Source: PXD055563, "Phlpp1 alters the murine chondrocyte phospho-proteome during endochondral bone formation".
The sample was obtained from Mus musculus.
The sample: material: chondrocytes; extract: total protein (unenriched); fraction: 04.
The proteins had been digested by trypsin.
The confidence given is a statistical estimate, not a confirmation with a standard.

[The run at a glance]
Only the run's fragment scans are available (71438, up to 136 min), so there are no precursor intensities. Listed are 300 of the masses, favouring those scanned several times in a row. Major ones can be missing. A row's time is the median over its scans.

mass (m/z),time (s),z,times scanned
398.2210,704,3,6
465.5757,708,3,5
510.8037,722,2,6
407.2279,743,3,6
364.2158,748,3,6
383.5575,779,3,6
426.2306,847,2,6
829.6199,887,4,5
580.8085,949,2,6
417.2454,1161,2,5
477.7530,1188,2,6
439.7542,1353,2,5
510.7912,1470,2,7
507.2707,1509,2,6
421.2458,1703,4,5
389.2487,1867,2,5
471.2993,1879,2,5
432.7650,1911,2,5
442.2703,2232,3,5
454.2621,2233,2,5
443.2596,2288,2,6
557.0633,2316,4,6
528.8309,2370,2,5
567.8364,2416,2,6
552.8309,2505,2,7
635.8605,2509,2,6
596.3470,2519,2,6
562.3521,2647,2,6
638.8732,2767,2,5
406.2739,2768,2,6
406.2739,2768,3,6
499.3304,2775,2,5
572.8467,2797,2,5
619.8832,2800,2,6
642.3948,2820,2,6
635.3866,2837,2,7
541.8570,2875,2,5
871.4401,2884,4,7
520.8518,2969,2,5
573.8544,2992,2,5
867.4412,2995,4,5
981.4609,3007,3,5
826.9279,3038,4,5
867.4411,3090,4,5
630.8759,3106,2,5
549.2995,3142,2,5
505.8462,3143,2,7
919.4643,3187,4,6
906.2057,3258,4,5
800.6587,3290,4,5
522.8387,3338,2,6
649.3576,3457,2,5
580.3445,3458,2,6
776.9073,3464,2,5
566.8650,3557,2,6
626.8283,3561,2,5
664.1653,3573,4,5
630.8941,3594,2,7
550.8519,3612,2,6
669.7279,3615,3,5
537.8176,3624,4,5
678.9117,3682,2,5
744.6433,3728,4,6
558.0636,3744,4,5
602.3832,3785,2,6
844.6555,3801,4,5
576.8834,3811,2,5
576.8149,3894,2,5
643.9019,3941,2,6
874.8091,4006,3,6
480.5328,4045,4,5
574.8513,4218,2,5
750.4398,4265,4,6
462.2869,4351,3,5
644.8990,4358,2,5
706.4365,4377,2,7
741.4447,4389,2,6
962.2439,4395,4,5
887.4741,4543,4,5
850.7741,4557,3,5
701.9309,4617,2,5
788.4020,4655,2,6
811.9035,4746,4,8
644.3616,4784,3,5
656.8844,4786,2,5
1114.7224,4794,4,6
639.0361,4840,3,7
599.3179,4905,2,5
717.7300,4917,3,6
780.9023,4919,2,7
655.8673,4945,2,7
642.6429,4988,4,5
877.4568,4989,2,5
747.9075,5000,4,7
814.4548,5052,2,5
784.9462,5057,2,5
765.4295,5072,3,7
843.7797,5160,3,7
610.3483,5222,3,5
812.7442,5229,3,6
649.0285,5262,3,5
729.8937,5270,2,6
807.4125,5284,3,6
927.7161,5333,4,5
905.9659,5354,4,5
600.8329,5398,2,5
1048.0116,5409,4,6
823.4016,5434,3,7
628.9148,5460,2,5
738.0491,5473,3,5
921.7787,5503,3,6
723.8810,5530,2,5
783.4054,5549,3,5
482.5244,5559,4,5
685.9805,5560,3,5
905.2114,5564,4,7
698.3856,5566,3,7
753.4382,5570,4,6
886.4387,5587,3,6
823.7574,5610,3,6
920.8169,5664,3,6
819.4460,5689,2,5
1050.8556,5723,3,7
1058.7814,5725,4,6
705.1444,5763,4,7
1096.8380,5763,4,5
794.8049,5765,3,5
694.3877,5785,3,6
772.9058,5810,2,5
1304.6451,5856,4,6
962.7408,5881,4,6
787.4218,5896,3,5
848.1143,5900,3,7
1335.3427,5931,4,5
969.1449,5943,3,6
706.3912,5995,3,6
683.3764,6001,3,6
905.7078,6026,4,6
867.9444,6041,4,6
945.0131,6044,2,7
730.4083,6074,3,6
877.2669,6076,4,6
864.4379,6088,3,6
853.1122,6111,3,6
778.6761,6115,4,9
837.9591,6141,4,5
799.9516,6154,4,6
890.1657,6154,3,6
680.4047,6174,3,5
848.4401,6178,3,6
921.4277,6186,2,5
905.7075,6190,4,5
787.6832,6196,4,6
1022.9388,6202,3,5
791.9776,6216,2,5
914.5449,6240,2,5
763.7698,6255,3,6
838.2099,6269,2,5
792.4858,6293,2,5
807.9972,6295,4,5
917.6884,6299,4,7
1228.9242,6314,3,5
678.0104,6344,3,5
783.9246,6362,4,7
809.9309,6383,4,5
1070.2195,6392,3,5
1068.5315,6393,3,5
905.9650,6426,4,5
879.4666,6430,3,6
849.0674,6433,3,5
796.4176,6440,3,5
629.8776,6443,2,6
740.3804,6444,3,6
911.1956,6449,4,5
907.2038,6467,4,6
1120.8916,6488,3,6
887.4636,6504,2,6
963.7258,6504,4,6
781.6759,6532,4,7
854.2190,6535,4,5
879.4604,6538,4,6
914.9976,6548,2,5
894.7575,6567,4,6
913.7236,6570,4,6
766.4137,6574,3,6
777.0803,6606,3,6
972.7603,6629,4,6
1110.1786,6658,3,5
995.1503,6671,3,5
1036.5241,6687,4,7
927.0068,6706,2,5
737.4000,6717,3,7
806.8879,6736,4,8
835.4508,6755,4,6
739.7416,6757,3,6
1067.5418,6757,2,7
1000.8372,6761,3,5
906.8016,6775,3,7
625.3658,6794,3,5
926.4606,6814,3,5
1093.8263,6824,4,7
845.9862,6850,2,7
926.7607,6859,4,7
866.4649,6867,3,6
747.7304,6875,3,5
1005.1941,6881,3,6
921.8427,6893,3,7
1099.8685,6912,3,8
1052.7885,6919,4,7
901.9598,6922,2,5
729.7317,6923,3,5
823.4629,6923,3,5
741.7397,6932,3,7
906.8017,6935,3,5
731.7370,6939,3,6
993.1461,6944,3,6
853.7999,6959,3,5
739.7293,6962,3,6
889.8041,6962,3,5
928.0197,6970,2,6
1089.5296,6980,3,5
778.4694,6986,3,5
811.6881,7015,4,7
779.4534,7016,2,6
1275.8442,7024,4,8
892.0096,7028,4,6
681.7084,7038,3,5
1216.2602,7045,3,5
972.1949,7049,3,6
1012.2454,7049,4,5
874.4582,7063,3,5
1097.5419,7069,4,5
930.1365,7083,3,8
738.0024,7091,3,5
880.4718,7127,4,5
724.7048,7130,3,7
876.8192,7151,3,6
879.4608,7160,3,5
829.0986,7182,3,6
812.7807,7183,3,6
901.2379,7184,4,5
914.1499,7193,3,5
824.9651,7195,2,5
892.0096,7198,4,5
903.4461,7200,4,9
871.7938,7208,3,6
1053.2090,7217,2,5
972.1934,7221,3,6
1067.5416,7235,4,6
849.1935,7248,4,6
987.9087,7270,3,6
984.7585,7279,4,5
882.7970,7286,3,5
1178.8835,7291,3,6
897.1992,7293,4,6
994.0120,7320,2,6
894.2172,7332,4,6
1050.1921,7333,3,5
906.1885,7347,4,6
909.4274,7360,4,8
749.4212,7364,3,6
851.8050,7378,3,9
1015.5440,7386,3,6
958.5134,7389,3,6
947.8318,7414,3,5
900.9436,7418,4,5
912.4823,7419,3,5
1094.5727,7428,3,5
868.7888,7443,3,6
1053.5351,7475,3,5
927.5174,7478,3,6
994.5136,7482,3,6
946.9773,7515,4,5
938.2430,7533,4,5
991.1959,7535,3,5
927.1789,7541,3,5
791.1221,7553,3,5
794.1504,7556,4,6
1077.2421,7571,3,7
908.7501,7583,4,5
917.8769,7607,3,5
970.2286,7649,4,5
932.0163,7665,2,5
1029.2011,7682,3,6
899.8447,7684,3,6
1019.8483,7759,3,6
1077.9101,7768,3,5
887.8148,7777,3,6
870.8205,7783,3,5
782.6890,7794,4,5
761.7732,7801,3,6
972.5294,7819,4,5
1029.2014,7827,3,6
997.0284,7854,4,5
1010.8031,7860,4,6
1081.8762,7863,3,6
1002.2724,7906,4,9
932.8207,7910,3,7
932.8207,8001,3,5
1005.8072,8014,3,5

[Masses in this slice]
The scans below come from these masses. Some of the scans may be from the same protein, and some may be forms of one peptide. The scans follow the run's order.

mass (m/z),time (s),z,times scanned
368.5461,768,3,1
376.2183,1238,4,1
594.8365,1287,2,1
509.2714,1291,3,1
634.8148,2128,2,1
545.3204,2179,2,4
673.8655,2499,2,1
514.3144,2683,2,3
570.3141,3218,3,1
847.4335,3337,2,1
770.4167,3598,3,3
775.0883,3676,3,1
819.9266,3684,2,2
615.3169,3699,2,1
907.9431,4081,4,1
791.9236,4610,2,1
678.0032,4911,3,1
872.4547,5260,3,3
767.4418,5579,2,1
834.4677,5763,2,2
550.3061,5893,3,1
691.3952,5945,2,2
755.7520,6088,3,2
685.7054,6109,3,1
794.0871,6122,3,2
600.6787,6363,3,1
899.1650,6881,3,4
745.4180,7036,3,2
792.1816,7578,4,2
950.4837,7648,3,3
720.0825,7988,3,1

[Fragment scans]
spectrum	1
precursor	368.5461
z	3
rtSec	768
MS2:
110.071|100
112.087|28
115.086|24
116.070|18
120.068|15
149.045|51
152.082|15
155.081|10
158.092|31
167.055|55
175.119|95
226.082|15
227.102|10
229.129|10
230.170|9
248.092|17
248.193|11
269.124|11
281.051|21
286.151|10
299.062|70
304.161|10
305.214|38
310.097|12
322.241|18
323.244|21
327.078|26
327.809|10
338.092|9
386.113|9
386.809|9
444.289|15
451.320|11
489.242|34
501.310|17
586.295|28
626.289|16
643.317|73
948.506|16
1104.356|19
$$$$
Rank 1: [TMTpro]-RGPGQER, probability 0.99
From: RNA demethylase ALKBH5 (Alkbh5, Q3TSG4)
Fragment ions: 175.119 (y1), 304.161 (y2), 489.242 (y4), 586.295 (y5), 643.317 (y6), 158.092 (y1-NH3), 286.151 (y2-H2O), 626.289 (y6-NH3), 501.310 (b2-NH3), 112.087 (imm. R-NH3), 305.214 (tag ion)

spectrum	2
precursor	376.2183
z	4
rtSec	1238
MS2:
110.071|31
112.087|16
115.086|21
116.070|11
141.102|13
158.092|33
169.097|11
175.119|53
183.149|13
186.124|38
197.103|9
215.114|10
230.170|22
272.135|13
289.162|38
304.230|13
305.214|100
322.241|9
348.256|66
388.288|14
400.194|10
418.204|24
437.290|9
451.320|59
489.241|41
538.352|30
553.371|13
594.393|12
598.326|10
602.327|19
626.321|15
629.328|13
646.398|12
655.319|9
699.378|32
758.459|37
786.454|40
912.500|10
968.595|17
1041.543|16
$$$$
Rank 1: [TMTpro]-REGRPLAEGGR, probability 0.99
From: Transcription factor SOX-9 (Sox9, Q04887)
Fragment ions: 175.119 (y1), 289.162 (y3), 418.204 (y4), 489.241 (y5), 602.327 (y6), 699.378 (y7), 912.500 (y9), 1041.543 (y10), 158.092 (y1-NH3), 215.114 (y2-NH3), 272.135 (y3-NH3), 400.194 (y4-H2O), 786.454 (b4-NH3), 112.087 (imm. R-NH3), 305.214 (tag ion)

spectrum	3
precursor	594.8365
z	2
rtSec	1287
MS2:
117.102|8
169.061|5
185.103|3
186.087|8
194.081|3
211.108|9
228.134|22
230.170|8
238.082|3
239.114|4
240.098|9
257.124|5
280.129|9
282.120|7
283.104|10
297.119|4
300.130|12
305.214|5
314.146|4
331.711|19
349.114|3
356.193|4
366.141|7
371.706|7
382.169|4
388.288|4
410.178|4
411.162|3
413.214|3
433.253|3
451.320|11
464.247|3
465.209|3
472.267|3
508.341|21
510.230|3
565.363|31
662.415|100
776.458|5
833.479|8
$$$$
Rank 1: VQQGNPGGK[TMTpro], probability 0.99
From: Lipoma-preferred partner homolog (Lpp, Q8BFW7)
Fragment ions: 451.320 (y1), 508.341 (y2), 565.363 (y3), 662.415 (y4), 331.711 (y4^2+), 776.458 (y5), 833.479 (y6), 228.134 (b2), 356.193 (b3), 413.214 (b4), 211.108 (b2-NH3), 510.230 (b5-NH3), 186.087 (internal-QG), 257.124 (internal-QQ), 300.130 (internal-QGN), 314.146 (internal-QQG), 305.214 (tag ion)

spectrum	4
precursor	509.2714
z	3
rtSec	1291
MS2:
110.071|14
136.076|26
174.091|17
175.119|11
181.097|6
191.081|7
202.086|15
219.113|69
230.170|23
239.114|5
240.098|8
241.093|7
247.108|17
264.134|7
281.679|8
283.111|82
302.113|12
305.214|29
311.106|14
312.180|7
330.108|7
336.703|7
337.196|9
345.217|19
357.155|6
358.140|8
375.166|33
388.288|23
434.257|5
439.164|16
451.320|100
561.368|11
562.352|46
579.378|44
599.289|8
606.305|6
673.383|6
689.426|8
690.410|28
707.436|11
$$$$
Rank 1: not identified

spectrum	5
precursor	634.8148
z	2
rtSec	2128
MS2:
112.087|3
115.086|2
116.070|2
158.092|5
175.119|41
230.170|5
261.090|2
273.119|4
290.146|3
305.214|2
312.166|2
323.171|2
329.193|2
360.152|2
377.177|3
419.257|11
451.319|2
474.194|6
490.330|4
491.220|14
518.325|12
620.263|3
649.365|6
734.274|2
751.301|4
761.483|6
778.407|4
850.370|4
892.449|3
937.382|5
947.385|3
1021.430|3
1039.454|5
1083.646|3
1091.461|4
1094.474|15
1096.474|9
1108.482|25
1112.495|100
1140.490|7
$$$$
Rank 1: [TMTpro]-NVMENSDR, probability 0.99
From: Nucleoporin NUP35 (Nup35, Q8R4R6)
Fragment ions: 175.119 (y1), 290.146 (y2), 377.177 (y3), 491.220 (y4), 620.263 (y5), 751.301 (y6), 850.370 (y7), 419.257 (b1), 518.325 (b2), 649.365 (b3), 778.407 (b4), 892.449 (b5), 158.092 (y1-NH3), 273.119 (y2-NH3), 360.152 (y3-NH3), 474.194 (y4-NH3), 734.274 (y6-NH3), 490.330 (a2), 112.087 (imm. R-NH3), 305.214 (tag ion)

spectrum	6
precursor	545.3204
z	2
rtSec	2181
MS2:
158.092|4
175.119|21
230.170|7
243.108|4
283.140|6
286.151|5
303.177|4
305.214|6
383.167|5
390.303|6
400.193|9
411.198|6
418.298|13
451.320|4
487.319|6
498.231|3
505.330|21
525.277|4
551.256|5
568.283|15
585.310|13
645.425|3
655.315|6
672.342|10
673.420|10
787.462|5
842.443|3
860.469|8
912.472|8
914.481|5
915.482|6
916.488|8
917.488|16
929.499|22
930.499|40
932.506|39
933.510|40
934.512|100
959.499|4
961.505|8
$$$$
Rank 1: [TMTpro]-LSPANQR, probability 0.99
From: Transcription intermediary factor 1-beta (Trim28, Q62318)
Fragment ions: 175.119 (y1), 303.177 (y2), 585.310 (y5), 672.342 (y6), 418.298 (b1), 505.330 (b2), 673.420 (b4), 787.462 (b5), 158.092 (y1-NH3), 286.151 (y2-NH3), 400.193 (y3-NH3), 568.283 (y5-NH3), 655.315 (y6-NH3), 487.319 (b2-H2O), 390.303 (a1), 645.425 (a4), 283.140 (internal-PAN), 411.198 (internal-PANQ), 305.214 (tag ion)

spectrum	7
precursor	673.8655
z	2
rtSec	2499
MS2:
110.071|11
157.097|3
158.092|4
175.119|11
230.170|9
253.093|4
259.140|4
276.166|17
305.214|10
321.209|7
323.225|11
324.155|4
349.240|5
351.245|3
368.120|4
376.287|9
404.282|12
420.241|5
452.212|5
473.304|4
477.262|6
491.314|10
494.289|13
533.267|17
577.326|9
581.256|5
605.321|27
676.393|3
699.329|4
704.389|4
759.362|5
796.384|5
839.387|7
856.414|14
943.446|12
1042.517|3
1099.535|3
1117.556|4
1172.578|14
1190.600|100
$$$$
Rank 1: [TMTpro]-VSPPEGAETR, probability 0.99
From: SURP and G-patch domain-containing protein 1 (Sugp1, Q8CH02)
Fragment ions: 175.119 (y1), 276.166 (y2), 533.267 (y5), 759.362 (y7), 856.414 (y8), 943.446 (y9), 404.282 (b1), 491.314 (b2), 158.092 (y1-NH3), 259.140 (y2-NH3), 839.387 (y8-NH3), 473.304 (b2-H2O), 376.287 (a1), 324.155 (internal-PPE), 452.212 (internal-PPEGA), 581.256 (internal-PPEGAE), 305.214 (tag ion)

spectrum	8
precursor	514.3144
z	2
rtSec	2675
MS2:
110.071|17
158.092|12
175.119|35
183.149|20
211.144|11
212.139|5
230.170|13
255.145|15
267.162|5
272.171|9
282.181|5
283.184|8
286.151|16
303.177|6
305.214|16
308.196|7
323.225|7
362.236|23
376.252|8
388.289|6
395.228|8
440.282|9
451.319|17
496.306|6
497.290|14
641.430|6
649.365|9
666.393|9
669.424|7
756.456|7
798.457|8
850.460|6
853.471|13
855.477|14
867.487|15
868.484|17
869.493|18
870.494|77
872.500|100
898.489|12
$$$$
Rank 1: [TMTpro]-GPPLSPR, probability 0.98
From: Queuosine 5'-phosphate N-glycosylase/hydrolase (QNG1, G3X8U3)
Fragment ions: 175.119 (y1), 272.171 (y2), 666.393 (y6), 362.236 (b1), 669.424 (b4), 756.456 (b5), 158.092 (y1-NH3), 255.145 (y2-NH3), 649.365 (y6-NH3), 641.430 (a4), 308.196 (internal-PPL), 395.228 (internal-PPLS), 305.214 (tag ion)

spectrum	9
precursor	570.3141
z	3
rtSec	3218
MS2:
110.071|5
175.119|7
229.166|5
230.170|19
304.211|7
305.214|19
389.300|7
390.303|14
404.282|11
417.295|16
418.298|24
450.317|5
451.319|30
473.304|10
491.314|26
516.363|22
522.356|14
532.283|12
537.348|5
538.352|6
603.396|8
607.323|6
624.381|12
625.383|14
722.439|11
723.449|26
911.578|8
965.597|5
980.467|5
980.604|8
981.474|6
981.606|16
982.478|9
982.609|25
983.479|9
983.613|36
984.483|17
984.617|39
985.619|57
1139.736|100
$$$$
Rank 1: [TMTpro]-VSPPEDEEAK[TMTpro], probability 0.90
From: SURP and G-patch domain-containing protein 1 (Sugp1, Q8CH02)
Fragment ions: 451.319 (y1), 522.356 (y2), 404.282 (b1), 491.314 (b2), 473.304 (b2-H2O), 305.214 (tag ion)

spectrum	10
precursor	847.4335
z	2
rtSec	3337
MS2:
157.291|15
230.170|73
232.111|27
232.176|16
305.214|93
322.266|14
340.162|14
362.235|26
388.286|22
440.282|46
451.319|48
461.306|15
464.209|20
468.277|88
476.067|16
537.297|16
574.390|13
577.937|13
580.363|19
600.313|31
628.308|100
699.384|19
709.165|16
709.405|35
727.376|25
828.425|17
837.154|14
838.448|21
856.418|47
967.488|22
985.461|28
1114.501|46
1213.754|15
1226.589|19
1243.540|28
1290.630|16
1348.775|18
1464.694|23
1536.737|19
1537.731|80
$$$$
Rank 1: [TMTpro]-YC[Carbamidomethyl]VEEEEK[TMTpro], probability 0.99
From: General transcription factor II-I (Gtf2i, Q9ESZ8)
Fragment ions: 451.319 (y1), 580.363 (y2), 709.405 (y3), 838.448 (y4), 967.488 (y5), 1226.589 (y7), 468.277 (b1), 628.308 (b2), 727.376 (b3), 856.418 (b4), 985.461 (b5), 1114.501 (b6), 1243.540 (b7), 440.282 (a1), 600.313 (a2), 699.384 (a3), 828.425 (a4), 305.214 (tag ion)

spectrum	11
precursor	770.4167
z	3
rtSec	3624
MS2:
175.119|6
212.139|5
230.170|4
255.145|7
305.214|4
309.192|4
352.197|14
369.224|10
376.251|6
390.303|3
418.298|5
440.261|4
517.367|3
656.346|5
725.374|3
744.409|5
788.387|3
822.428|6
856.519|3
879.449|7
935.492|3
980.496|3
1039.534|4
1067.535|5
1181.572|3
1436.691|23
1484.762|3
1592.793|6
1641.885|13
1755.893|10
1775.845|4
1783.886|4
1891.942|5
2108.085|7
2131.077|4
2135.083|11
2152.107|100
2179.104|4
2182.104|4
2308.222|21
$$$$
Rank 1: [TMTpro]-IVAERPGTNSTGPGPMAPPR, probability 0.99
From: Transcription intermediary factor 1-beta (Trim28, Q62318)
Fragment ions: 175.119 (y1), 369.224 (y3), 440.261 (y4), 725.374 (y7), 822.428 (y8), 879.449 (y9), 980.496 (y10), 1067.535 (y11), 1181.572 (y12), 1436.691 (y15), 1592.793 (y16), 1891.942 (y19), 418.298 (b1), 517.367 (b2), 744.409 (b12^2+), 1641.885 (b14), 935.492 (b16^2+), 255.145 (y2-NH3), 352.197 (y3-NH3), 788.387 (y16-NH3^2+), 1775.845 (y18-NH3), 856.519 (b5-NH3), 390.303 (a1), 305.214 (tag ion)

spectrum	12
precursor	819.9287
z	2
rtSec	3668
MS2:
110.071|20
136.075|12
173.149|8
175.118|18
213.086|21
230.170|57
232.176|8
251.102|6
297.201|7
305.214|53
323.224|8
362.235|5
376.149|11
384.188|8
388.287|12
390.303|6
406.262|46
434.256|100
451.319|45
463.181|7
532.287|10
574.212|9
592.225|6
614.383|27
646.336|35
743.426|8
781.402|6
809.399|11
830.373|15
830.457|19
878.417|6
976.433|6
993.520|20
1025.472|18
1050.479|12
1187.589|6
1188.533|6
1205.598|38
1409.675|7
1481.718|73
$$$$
Rank 1: [TMTpro]-EPDYSEYK[TMTpro], probability 0.99
From: SURP and G-patch domain-containing protein 1 (Sugp1, Q8CH02)
Fragment ions: 451.319 (y1), 614.383 (y2), 743.426 (y3), 830.457 (y4), 993.520 (y5), 1205.598 (y7), 434.256 (b1), 646.336 (b3), 809.399 (b4), 1025.472 (b6), 1188.533 (b7), 1187.589 (y7-H2O), 878.417 (b5-H2O), 406.262 (a1), 781.402 (a4), 213.086 (internal-PD), 251.102 (internal-YS), 376.149 (internal-PDY), 463.181 (internal-PDYS), 592.225 (internal-PDYSE), 136.075 (imm. Y), 305.214 (tag ion)

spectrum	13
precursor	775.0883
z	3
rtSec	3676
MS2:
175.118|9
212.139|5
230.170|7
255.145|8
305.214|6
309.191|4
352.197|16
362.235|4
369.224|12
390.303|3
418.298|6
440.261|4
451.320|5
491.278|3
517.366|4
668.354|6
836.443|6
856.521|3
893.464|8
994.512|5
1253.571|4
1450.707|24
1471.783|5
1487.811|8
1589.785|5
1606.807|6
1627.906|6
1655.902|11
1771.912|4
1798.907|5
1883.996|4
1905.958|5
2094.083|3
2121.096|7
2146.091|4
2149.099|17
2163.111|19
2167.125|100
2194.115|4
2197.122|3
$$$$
Rank 1: not identified

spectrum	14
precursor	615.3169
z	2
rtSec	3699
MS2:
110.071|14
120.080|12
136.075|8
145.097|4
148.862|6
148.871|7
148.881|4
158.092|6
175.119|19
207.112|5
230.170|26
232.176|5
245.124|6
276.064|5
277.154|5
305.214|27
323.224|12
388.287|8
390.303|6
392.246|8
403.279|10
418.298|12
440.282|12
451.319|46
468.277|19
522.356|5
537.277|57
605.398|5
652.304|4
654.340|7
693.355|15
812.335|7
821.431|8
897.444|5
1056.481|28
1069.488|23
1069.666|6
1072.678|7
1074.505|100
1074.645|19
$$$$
Rank 1: [TMTpro]-IC[Carbamidomethyl]DFGASR, probability 0.99
From: Mitogen-activated protein kinase kinase kinase 20 (Map3k20, Q9ESL4)
Fragment ions: 175.119 (y1), 537.277 (y5), 652.304 (y6), 812.335 (y7), 418.298 (b1), 693.355 (b3), 897.444 (b5), 158.092 (y1-NH3), 245.124 (y2-NH3), 390.303 (a1), 120.080 (imm. F), 305.214 (tag ion)

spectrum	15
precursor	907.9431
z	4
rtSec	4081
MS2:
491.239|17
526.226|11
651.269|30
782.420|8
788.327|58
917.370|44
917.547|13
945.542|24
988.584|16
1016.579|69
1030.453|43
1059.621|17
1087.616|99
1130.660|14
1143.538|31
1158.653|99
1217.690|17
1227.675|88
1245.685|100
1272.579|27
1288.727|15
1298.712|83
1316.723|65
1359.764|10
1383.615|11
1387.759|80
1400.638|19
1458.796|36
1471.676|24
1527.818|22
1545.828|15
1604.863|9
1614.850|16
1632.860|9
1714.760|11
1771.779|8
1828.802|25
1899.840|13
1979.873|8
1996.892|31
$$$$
Rank 1: [TMTpro]-RPAASSAAAASAAASSPAGGGGEAQELLEHC[Carbamidomethyl]GVC[Carbamidomethyl]R, probability 0.99
From: Transcription intermediary factor 1-beta (Trim28, Q62318)
Fragment ions: 491.239 (y4), 651.269 (y5), 788.327 (y6), 917.370 (y7), 1030.453 (y8), 1143.538 (y9), 1272.579 (y10), 1400.638 (y11), 1471.676 (y12), 1714.760 (y15), 1771.779 (y16), 1828.802 (y17), 1899.840 (y18), 1996.892 (y19), 945.542 (b7), 1016.579 (b8), 1087.616 (b9), 1158.653 (b10), 1245.685 (b11), 1316.723 (b12), 1387.759 (b13), 1458.796 (b14), 1545.828 (b15), 1632.860 (b16), 1383.615 (y11-NH3), 1979.873 (y19-NH3), 1227.675 (b11-H2O), 1298.712 (b12-H2O), 1527.818 (b15-H2O), 1614.850 (b16-H2O), 917.547 (a7), 988.584 (a8), 1059.621 (a9), 1130.660 (a10), 1217.690 (a11), 1288.727 (a12), 1359.764 (a13), 1604.863 (a16)

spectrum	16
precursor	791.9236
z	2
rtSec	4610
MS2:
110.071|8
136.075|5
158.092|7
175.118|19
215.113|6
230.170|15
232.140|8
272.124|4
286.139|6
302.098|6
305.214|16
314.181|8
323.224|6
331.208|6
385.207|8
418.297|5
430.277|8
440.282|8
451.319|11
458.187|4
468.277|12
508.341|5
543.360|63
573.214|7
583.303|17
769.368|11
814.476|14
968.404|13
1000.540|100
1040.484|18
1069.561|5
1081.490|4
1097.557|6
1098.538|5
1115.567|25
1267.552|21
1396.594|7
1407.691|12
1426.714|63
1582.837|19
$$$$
Rank 1: [TMTpro]-YN[Deamidated]GEVGDIVVGR, probability 0.99
From: Exosome complex component RRP4 (Exosc2, Q8VBV3)
Fragment ions: 175.118 (y1), 232.140 (y2), 331.208 (y3), 430.277 (y4), 543.360 (y5), 814.476 (y8), 1000.540 (y10), 1115.567 (y11), 468.277 (b1), 583.303 (b2), 769.368 (b4), 1040.484 (b7), 158.092 (y1-NH3), 215.113 (y2-NH3), 314.181 (y3-NH3), 1097.557 (y11-H2O), 1098.538 (y11-NH3), 440.282 (a1), 1582.837 (p), 272.124 (internal-VGD), 286.139 (internal-GEV), 302.098 (internal-N[Deamidated]GE), 385.207 (internal-VGDI), 136.075 (imm. Y), 305.214 (tag ion)

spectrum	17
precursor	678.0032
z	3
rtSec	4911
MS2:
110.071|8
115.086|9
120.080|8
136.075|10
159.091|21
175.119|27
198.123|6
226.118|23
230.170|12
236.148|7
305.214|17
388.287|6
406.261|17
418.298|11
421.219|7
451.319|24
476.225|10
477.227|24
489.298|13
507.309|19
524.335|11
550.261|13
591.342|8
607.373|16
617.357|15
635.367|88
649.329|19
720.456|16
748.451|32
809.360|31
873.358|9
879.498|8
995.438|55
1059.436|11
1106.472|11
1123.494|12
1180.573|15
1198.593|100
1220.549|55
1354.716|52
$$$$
Rank 1: [TMTpro]-TTQIPQWC[Carbamidomethyl]VEYM[Oxidation]R, probability 0.99
From: ATP-dependent RNA helicase DHX15 (Dhx15, O35286)
Fragment ions: 175.119 (y1), 873.358 (y6), 1059.436 (y7), 406.261 (b1), 507.309 (b2), 635.367 (b3), 748.451 (b4), 421.219 (y3-CH4SO), 550.261 (y4-CH4SO), 649.329 (y5-CH4SO), 809.360 (y6-CH4SO), 995.438 (y7-CH4SO), 1123.494 (y8-CH4SO), 1220.549 (y9-CH4SO), 489.298 (b2-H2O), 617.357 (b3-H2O), 607.373 (a3), 720.456 (a4), 136.075 (imm. Y), 159.091 (imm. W), 305.214 (tag ion)

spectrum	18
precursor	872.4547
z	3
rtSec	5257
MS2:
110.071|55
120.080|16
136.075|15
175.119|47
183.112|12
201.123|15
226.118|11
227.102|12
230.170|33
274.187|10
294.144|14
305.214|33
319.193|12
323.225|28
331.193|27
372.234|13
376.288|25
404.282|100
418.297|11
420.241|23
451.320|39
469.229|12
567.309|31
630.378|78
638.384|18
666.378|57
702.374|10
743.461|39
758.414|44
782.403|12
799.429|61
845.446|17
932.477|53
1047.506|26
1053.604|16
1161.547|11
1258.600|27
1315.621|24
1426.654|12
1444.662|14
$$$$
Rank 1: [TMTpro]-VPEIEVTVEGPNN[Deamidated]SSPQTSAVR, probability 0.98
From: General transcription factor II-I (Gtf2i, Q9ESZ8)
Fragment ions: 175.119 (y1), 274.187 (y2), 758.414 (y7), 845.446 (y8), 932.477 (y9), 1047.506 (y10), 1161.547 (y11), 1258.600 (y12), 1315.621 (y13), 1444.662 (y14), 404.282 (b1), 630.378 (b3), 743.461 (b4), 1426.654 (y14-H2O), 376.288 (a1), 183.112 (internal-VT-H2O), 201.123 (internal-VT), 226.118 (internal-PQ), 227.102 (internal-PE), 469.229 (internal-PEIE), 305.214 (tag ion)

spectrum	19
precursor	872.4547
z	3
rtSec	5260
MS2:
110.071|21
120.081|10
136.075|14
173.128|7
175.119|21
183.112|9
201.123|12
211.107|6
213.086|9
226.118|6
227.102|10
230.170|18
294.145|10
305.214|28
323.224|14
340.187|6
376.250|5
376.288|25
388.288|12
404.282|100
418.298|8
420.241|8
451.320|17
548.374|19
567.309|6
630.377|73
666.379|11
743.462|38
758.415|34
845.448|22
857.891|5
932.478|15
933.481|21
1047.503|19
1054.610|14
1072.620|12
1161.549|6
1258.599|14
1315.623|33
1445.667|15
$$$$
The same precursor as scan 18 and at about the same time. The peaks in common include that scan's y1, y7, y8, y9, y10, y11, y12 and y13.
Rank 1: [TMTpro]-VPEIEVTVEGPNN[Deamidated]SSPQTSAVR, probability 0.95
From: General transcription factor II-I (Gtf2i, Q9ESZ8)
Fragment ions: 175.119 (y1), 758.415 (y7), 845.448 (y8), 932.478 (y9), 1047.503 (y10), 1161.549 (y11), 1258.599 (y12), 1315.623 (y13), 404.282 (b1), 630.377 (b3), 743.462 (b4), 1072.620 (b7), 1054.610 (b7-H2O), 376.288 (a1), 173.128 (internal-VT-CO), 183.112 (internal-VT-H2O), 201.123 (internal-VT), 226.118 (internal-PQ), 227.102 (internal-PE), 340.187 (internal-PEI), 305.214 (tag ion)

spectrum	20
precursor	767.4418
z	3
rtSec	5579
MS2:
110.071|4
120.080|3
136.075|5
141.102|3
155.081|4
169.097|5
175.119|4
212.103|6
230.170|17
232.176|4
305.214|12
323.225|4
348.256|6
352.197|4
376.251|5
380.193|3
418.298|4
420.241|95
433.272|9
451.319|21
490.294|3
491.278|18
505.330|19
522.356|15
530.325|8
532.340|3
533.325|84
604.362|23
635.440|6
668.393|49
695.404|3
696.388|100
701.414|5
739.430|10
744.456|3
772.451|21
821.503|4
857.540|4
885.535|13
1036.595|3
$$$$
Rank 1: [TMTpro]-ADLPALPGGPAGGTGELAK[TMTpro], probability 0.99
From: Endonuclease G, mitochondrial (Endog, O08600)
Fragment ions: 451.319 (y1), 522.356 (y2), 635.440 (y3), 821.503 (y5), 490.294 (y7^2+), 1036.595 (y8), 376.251 (b1), 491.278 (b2), 604.362 (b3), 701.414 (b4), 772.451 (b5), 885.535 (b6), 505.330 (y2-NH3), 348.256 (a1), 744.456 (a5), 857.540 (a6), 212.103 (internal-PGG), 380.193 (internal-PGGPA), 305.214 (tag ion)

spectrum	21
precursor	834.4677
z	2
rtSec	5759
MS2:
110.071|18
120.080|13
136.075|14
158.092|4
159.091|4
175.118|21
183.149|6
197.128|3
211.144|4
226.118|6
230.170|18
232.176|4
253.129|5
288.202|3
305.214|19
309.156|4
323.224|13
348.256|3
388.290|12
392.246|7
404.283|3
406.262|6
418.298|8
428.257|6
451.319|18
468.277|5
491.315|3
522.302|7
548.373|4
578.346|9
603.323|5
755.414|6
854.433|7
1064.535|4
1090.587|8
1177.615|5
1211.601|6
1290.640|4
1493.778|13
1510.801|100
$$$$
Rank 1: [TMTpro]-SVSPQTLEAYIR, probability 0.99
From: Spastin (Spast, Q9QYY8)
Fragment ions: 175.118 (y1), 288.202 (y2), 522.302 (y4), 1090.587 (y9), 1177.615 (y10), 392.246 (b1), 491.315 (b2), 578.346 (b3), 158.092 (y1-NH3), 136.075 (imm. Y), 305.214 (tag ion)

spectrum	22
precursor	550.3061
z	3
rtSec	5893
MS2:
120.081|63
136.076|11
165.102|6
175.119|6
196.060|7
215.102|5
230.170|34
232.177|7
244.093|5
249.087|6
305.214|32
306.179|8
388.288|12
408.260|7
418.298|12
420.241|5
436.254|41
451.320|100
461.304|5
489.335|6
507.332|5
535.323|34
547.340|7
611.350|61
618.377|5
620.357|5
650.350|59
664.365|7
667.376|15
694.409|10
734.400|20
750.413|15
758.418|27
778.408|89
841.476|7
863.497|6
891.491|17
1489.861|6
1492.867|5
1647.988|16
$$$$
Rank 1: [TMTpro]-MVDQLFC[Carbamidomethyl]K[TMTpro], probability 0.99
From: General transcription factor II-I (Gtf2i, Q9ESZ8)
Fragment ions: 451.320 (y1), 611.350 (y2), 306.179 (y2^2+), 758.418 (y3), 436.254 (b1), 535.323 (b2), 650.350 (b3), 778.408 (b4), 891.491 (b5), 408.260 (a1), 507.332 (a2), 750.413 (a4), 863.497 (a5), 215.102 (internal-VD), 244.093 (internal-DQ), 120.081 (imm. F), 305.214 (tag ion)

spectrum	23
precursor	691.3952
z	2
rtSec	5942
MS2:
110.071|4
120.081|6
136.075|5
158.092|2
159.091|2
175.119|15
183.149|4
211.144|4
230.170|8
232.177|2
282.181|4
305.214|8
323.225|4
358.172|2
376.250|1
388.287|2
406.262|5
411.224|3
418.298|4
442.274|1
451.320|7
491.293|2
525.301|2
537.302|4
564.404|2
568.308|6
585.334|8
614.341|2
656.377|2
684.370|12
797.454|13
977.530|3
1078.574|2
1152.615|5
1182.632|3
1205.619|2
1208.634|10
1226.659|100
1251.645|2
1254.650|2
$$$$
Rank 1: [TMTpro]-TMFLPLAER, probability 0.99
From: N-alpha-acetyltransferase 25, NatB auxiliary subunit (Naa25, Q8BWZ3)
Fragment ions: 175.119 (y1), 585.334 (y5), 406.262 (b1), 537.302 (b2), 684.370 (b3), 797.454 (b4), 158.092 (y1-NH3), 358.172 (y3-NH3), 568.308 (y5-NH3), 656.377 (a3), 282.181 (internal-PLA), 411.224 (internal-PLAE), 120.081 (imm. F), 305.214 (tag ion)

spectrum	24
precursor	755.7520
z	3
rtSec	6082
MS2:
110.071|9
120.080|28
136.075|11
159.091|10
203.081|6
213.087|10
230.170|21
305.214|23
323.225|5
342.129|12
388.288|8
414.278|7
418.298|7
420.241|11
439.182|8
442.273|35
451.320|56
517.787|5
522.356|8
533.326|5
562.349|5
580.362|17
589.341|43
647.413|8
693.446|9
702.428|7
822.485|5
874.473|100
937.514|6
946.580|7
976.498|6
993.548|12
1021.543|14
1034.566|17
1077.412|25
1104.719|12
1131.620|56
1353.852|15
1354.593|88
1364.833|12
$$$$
Rank 1: [TMTpro]-HFIGDFLPPDELEK[TMTpro], probability 0.99
From: SURP and G-patch domain-containing protein 1 (Sugp1, Q8CH02)
Fragment ions: 451.320 (y1), 580.362 (y2), 693.446 (y3), 822.485 (y4), 937.514 (y5), 1034.566 (y6), 517.787 (y6^2+), 1131.620 (y7), 442.273 (b1), 589.341 (b2), 702.428 (b3), 874.473 (b5), 1021.543 (b6), 562.349 (y2-H2O), 414.278 (a1), 993.548 (a6), 213.087 (internal-PD), 342.129 (internal-PDE), 439.182 (internal-PPDE), 110.071 (imm. H), 120.080 (imm. F), 305.214 (tag ion)

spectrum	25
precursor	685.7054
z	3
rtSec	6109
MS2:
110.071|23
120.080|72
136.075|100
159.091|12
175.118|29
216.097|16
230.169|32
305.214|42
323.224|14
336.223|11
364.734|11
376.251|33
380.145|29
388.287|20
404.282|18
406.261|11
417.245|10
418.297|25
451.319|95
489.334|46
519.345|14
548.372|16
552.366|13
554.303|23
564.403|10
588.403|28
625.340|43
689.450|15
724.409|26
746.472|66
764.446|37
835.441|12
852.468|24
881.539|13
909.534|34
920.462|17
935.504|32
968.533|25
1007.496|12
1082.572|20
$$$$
Rank 1: [TMTpro]-ALVTGYFM[Oxidation]QVAHLER, probability 0.99
From: ATP-dependent RNA helicase DHX15 (Dhx15, O35286)
Fragment ions: 175.118 (y1), 417.245 (y3), 554.303 (y4), 625.340 (y5), 724.409 (y6), 852.468 (y7), 376.251 (b1), 489.334 (b2), 588.403 (b3), 689.450 (b4), 746.472 (b5), 909.534 (b6), 835.441 (y7-NH3), 935.504 (y8-CH4SO), 1082.572 (y9-CH4SO), 881.539 (a6), 110.071 (imm. H), 120.080 (imm. F), 136.075 (imm. Y), 305.214 (tag ion)

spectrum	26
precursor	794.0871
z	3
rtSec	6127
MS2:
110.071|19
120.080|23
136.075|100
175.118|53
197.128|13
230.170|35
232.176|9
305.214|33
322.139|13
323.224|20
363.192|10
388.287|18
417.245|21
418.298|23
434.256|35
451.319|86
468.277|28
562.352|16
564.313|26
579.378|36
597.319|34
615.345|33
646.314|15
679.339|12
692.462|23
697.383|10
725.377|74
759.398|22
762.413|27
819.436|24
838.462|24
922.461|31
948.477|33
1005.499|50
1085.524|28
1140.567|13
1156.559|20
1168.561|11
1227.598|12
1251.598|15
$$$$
Rank 1: [TMTpro]-YFFGEGYTYGAQLQK[TMTpro], probability 0.99
From: RNA demethylase ALKBH5 (Alkbh5, Q3TSG4)
Fragment ions: 451.319 (y1), 579.378 (y2), 692.462 (y3), 468.277 (b1), 615.345 (b2), 762.413 (b3), 819.436 (b4), 948.477 (b5), 1005.499 (b6), 1168.561 (b7), 562.352 (y2-NH3), 1251.598 (b8-H2O), 1140.567 (a7), 322.139 (internal-GYT), 120.080 (imm. F), 136.075 (imm. Y), 305.214 (tag ion)
Apparently also in the isolation window: [TMTpro]-EYQLNDSAAYYLNDLER (3+, m/z 794.39): 175.118 (y1), 417.245 (y3), 597.319 (b2), 646.314 (y5), 725.377 (b3), 759.398 (y6), 838.462 (b4), 922.461 (y7), 1085.524 (y8), 1156.559 (y9), 1227.598 (y10)

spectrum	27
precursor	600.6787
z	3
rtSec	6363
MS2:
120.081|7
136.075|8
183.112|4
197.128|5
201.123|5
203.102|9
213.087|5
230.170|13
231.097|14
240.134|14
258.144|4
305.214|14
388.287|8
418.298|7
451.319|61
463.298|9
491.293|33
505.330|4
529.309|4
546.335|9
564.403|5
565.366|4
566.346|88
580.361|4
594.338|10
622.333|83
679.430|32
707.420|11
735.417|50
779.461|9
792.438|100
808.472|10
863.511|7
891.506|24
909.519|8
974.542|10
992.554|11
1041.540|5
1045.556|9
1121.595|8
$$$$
Rank 1: [TMTpro]-WMIGVTEIDK[TMTpro], probability 0.99
From: 1-acyl-sn-glycerol-3-phosphate acyltransferase delta (Agpat4, Q8K4X7)
Fragment ions: 451.319 (y1), 566.346 (y2), 679.430 (y3), 808.472 (y4), 909.519 (y5), 491.293 (b1), 622.333 (b2), 735.417 (b3), 792.438 (b4), 891.506 (b5), 992.554 (b6), 1121.595 (b7), 974.542 (b6-H2O), 463.298 (a1), 594.338 (a2), 707.420 (a3), 863.511 (a5), 183.112 (internal-VT-H2O), 201.123 (internal-VT), 203.102 (internal-TE-CO), 213.087 (internal-TE-H2O), 231.097 (internal-TE), 240.134 (internal-GVT-H2O), 258.144 (internal-GVT), 305.214 (tag ion)

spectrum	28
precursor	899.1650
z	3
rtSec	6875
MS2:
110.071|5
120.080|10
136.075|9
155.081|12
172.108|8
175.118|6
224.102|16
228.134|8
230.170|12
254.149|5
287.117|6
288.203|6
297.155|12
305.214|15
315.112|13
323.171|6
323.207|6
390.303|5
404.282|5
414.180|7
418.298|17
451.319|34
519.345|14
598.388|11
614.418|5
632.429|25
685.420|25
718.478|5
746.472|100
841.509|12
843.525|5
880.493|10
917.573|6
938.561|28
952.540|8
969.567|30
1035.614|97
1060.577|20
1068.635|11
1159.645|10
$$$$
Rank 1: [TMTpro]-ITINPGC[Carbamidomethyl]VVVDGMPPGVSFK[TMTpro], probability 0.99
From: General transcription factor II-I (Gtf2i, Q9ESZ8)
Fragment ions: 451.319 (y1), 598.388 (y2), 685.420 (y3), 841.509 (y5), 938.561 (y6), 1035.614 (y7), 418.298 (b1), 519.345 (b2), 632.429 (b3), 746.472 (b4), 843.525 (b5), 1060.577 (b7), 1159.645 (b8), 614.418 (b3-H2O), 390.303 (a1), 718.478 (a4), 155.081 (internal-PG), 228.134 (internal-IN), 254.149 (internal-PGV), 315.112 (internal-PGC[Carbamidomethyl]), 414.180 (internal-PGC[Carbamidomethyl]V), 120.080 (imm. F), 305.214 (tag ion)

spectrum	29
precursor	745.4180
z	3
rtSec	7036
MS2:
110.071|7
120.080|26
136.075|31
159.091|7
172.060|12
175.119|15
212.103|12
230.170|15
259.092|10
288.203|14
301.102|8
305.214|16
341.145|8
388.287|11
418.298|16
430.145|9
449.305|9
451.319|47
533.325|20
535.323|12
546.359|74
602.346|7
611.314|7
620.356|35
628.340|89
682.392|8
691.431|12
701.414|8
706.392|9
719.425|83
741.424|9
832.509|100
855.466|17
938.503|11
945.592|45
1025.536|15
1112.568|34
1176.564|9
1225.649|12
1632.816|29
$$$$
Rank 1: [TMTpro]-LDSVLLLSSM[Oxidation]NLPGGELR, probability 0.99
From: Exosome complex component RRP4 (Exosc2, Q8VBV3)
Fragment ions: 175.119 (y1), 288.203 (y2), 628.340 (y6), 741.424 (y7), 855.466 (y8), 1176.564 (y11), 418.298 (b1), 533.325 (b2), 620.356 (b3), 719.425 (b4), 832.509 (b5), 945.592 (b6), 611.314 (y6-NH3), 938.503 (y9-CH4SO), 1025.536 (y10-CH4SO), 1112.568 (y11-CH4SO), 1225.649 (y12-CH4SO), 602.346 (b3-H2O), 701.414 (b4-H2O), 691.431 (a4), 212.103 (internal-PGG), 341.145 (internal-PGGE), 305.214 (tag ion)

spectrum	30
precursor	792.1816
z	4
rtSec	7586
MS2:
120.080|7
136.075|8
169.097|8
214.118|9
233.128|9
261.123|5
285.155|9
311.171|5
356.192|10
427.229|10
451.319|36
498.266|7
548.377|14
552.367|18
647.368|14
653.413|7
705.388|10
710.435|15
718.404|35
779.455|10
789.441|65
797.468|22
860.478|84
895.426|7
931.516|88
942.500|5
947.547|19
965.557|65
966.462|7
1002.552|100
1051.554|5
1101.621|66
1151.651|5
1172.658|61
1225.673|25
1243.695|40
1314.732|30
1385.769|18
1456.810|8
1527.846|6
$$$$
Rank 1: [TMTpro]-EAAAAAAAAVAAAAAAAAAAEPYPASGTTK[TMTpro], probability 0.99
From: RNA demethylase ALKBH5 (Alkbh5, Q3TSG4)
Fragment ions: 451.319 (y1), 552.367 (y2), 653.413 (y3), 710.435 (y4), 797.468 (y5), 965.557 (y7), 1225.673 (y9), 647.368 (b4), 718.404 (b5), 789.441 (b6), 860.478 (b7), 931.516 (b8), 1002.552 (b9), 1101.621 (b10), 1172.658 (b11), 1243.695 (b12), 1314.732 (b13), 1385.769 (b14), 1456.810 (b15), 1527.846 (b16), 779.455 (y5-H2O), 947.547 (y7-H2O), 169.097 (internal-PA), 214.118 (internal-AAA), 233.128 (internal-PY-CO), 261.123 (internal-PY), 285.155 (internal-AAAA), 136.075 (imm. Y)

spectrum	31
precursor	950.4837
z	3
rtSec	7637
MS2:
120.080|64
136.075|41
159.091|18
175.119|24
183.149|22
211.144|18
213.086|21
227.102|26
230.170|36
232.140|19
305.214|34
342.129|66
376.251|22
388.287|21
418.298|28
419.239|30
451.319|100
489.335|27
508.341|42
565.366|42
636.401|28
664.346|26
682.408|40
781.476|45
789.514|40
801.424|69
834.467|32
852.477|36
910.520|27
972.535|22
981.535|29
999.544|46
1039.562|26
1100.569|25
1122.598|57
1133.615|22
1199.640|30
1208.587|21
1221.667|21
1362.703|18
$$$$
Rank 1: [TMTpro]-ALFESFPEDFYVEGLPEGVPFR, probability 0.99
From: General transcription factor II-I (Gtf2i, Q9ESZ8)
Fragment ions: 175.119 (y1), 419.239 (y3), 801.424 (y7), 1100.569 (y10), 1199.640 (y11), 1362.703 (y12), 376.251 (b1), 489.335 (b2), 636.401 (b3), 852.477 (b5), 999.544 (b6), 834.467 (b5-H2O), 981.535 (b6-H2O), 342.129 (internal-PED), 120.080 (imm. F), 136.075 (imm. Y), 305.214 (tag ion)

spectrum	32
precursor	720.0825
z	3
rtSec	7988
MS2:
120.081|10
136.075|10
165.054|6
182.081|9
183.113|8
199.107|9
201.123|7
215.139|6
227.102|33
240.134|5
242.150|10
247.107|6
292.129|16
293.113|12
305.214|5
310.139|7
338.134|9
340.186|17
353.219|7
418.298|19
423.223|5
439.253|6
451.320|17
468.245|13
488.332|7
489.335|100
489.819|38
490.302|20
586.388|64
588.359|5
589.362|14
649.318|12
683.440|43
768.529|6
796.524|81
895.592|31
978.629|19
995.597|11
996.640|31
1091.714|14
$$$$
Rank 1: [TMTpro]-LAPPLVTLLSAEPELQY, probability 0.99
From: AP-1 complex subunit beta-1 (Ap1b1, O35643)
Fragment ions: 182.081 (y1), 310.139 (y2), 423.223 (y3), 649.318 (y5), 418.298 (b1), 489.335 (b2), 586.388 (b3), 683.440 (b4), 796.524 (b5), 895.592 (b6), 996.640 (b7), 292.129 (y2-H2O), 293.113 (y2-NH3), 978.629 (b7-H2O), 1091.714 (b8-H2O), 768.529 (a5), 183.113 (internal-VT-H2O), 199.107 (internal-EP-CO), 201.123 (internal-VT), 215.139 (internal-TL), 227.102 (internal-EP), 242.150 (internal-LQ), 340.186 (internal-PEL), 468.245 (internal-PELQ), 136.075 (imm. Y), 305.214 (tag ion)

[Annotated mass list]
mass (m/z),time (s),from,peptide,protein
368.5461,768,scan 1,[TMTpro]-RGPGQER,Alkbh5
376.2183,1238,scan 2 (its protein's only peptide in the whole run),[TMTpro]-REGRPLAEGGR,Sox9 (rests on one peptide)
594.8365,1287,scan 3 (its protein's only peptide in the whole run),VQQGNPGGK[TMTpro],Lpp (rests on one peptide)
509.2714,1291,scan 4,not assigned,-
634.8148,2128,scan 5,[TMTpro]-NVMENSDR,Nup35
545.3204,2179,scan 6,[TMTpro]-LSPANQR,Trim28
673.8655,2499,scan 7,[TMTpro]-VSPPEGAETR,Sugp1
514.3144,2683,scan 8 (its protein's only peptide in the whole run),[TMTpro]-GPPLSPR,QNG1 (rests on one peptide)
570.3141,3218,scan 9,[TMTpro]-VSPPEDEEAK[TMTpro],Sugp1
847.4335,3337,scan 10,[TMTpro]-YC[Carbamidomethyl]VEEEEK[TMTpro],Gtf2i
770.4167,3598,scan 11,[TMTpro]-IVAERPGTNSTGPGPMAPPR,Trim28
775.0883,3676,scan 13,not assigned,-
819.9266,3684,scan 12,[TMTpro]-EPDYSEYK[TMTpro],Sugp1
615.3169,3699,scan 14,[TMTpro]-IC[Carbamidomethyl]DFGASR,Map3k20
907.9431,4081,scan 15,[TMTpro]-RPAASSAAAASAAASSPAGGGGEAQELLEHC[Carbamidomethyl]GVC[Carbamidomethyl]R,Trim28
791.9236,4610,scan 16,[TMTpro]-YN[Deamidated]GEVGDIVVGR,Exosc2
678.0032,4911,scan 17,[TMTpro]-TTQIPQWC[Carbamidomethyl]VEYM[Oxidation]R,Dhx15
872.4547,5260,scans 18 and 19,[TMTpro]-VPEIEVTVEGPNN[Deamidated]SSPQTSAVR,Gtf2i
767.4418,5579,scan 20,[TMTpro]-ADLPALPGGPAGGTGELAK[TMTpro],Endog
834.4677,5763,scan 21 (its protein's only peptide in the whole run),[TMTpro]-SVSPQTLEAYIR,Spast (rests on one peptide)
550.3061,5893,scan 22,[TMTpro]-MVDQLFC[Carbamidomethyl]K[TMTpro],Gtf2i
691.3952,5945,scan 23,[TMTpro]-TMFLPLAER,Naa25
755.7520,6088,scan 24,[TMTpro]-HFIGDFLPPDELEK[TMTpro],Sugp1
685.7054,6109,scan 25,[TMTpro]-ALVTGYFM[Oxidation]QVAHLER,Dhx15
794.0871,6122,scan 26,[TMTpro]-YFFGEGYTYGAQLQK[TMTpro],Alkbh5
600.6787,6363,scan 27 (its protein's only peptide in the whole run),[TMTpro]-WMIGVTEIDK[TMTpro],Agpat4 (rests on one peptide)
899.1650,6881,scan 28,[TMTpro]-ITINPGC[Carbamidomethyl]VVVDGMPPGVSFK[TMTpro],Gtf2i
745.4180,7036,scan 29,[TMTpro]-LDSVLLLSSM[Oxidation]NLPGGELR,Exosc2
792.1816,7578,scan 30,[TMTpro]-EAAAAAAAAVAAAAAAAAAAEPYPASGTTK[TMTpro],Alkbh5
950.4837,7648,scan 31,[TMTpro]-ALFESFPEDFYVEGLPEGVPFR,Gtf2i
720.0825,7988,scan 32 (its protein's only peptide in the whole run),[TMTpro]-LAPPLVTLLSAEPELQY,Ap1b1 (rests on one peptide)

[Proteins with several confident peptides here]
- Scans 1, 26 and 30: 3 peptides of RNA demethylase ALKBH5 (Alkbh5, Q3TSG4). These scans cover residues 29-58 and 134-155 of its 395 residues.
- Scans 6, 11 and 15: 3 peptides of Transcription intermediary factor 1-beta (Trim28, Q62318). These scans cover residues 36-70, 409-428 and 696-702 of its 834 residues.
- Scans 7, 9, 12 and 24: 4 peptides of SURP and G-patch domain-containing protein 1 (Sugp1, Q8CH02). These scans cover residues 176-185, 251-260, 521-534 and 547-554 of its 643 residues.
- Scans 10, 18, 19, 22, 28 and 31: 5 peptides of General transcription factor II-I (Gtf2i, Q9ESZ8). These scans cover residues 79-86, 469-476, 681-702, 760-781 and 897-916 of its 998 residues.
- Scans 16 and 29: 2 peptides of Exosome complex component RRP4 (Exosc2, Q8VBV3). These scans cover residues 76-87 and 104-121 of its 293 residues.
- Scans 17 and 25: 2 peptides of ATP-dependent RNA helicase DHX15 (Dhx15, O35286). These scans cover residues 167-179 and 692-706 of its 795 residues.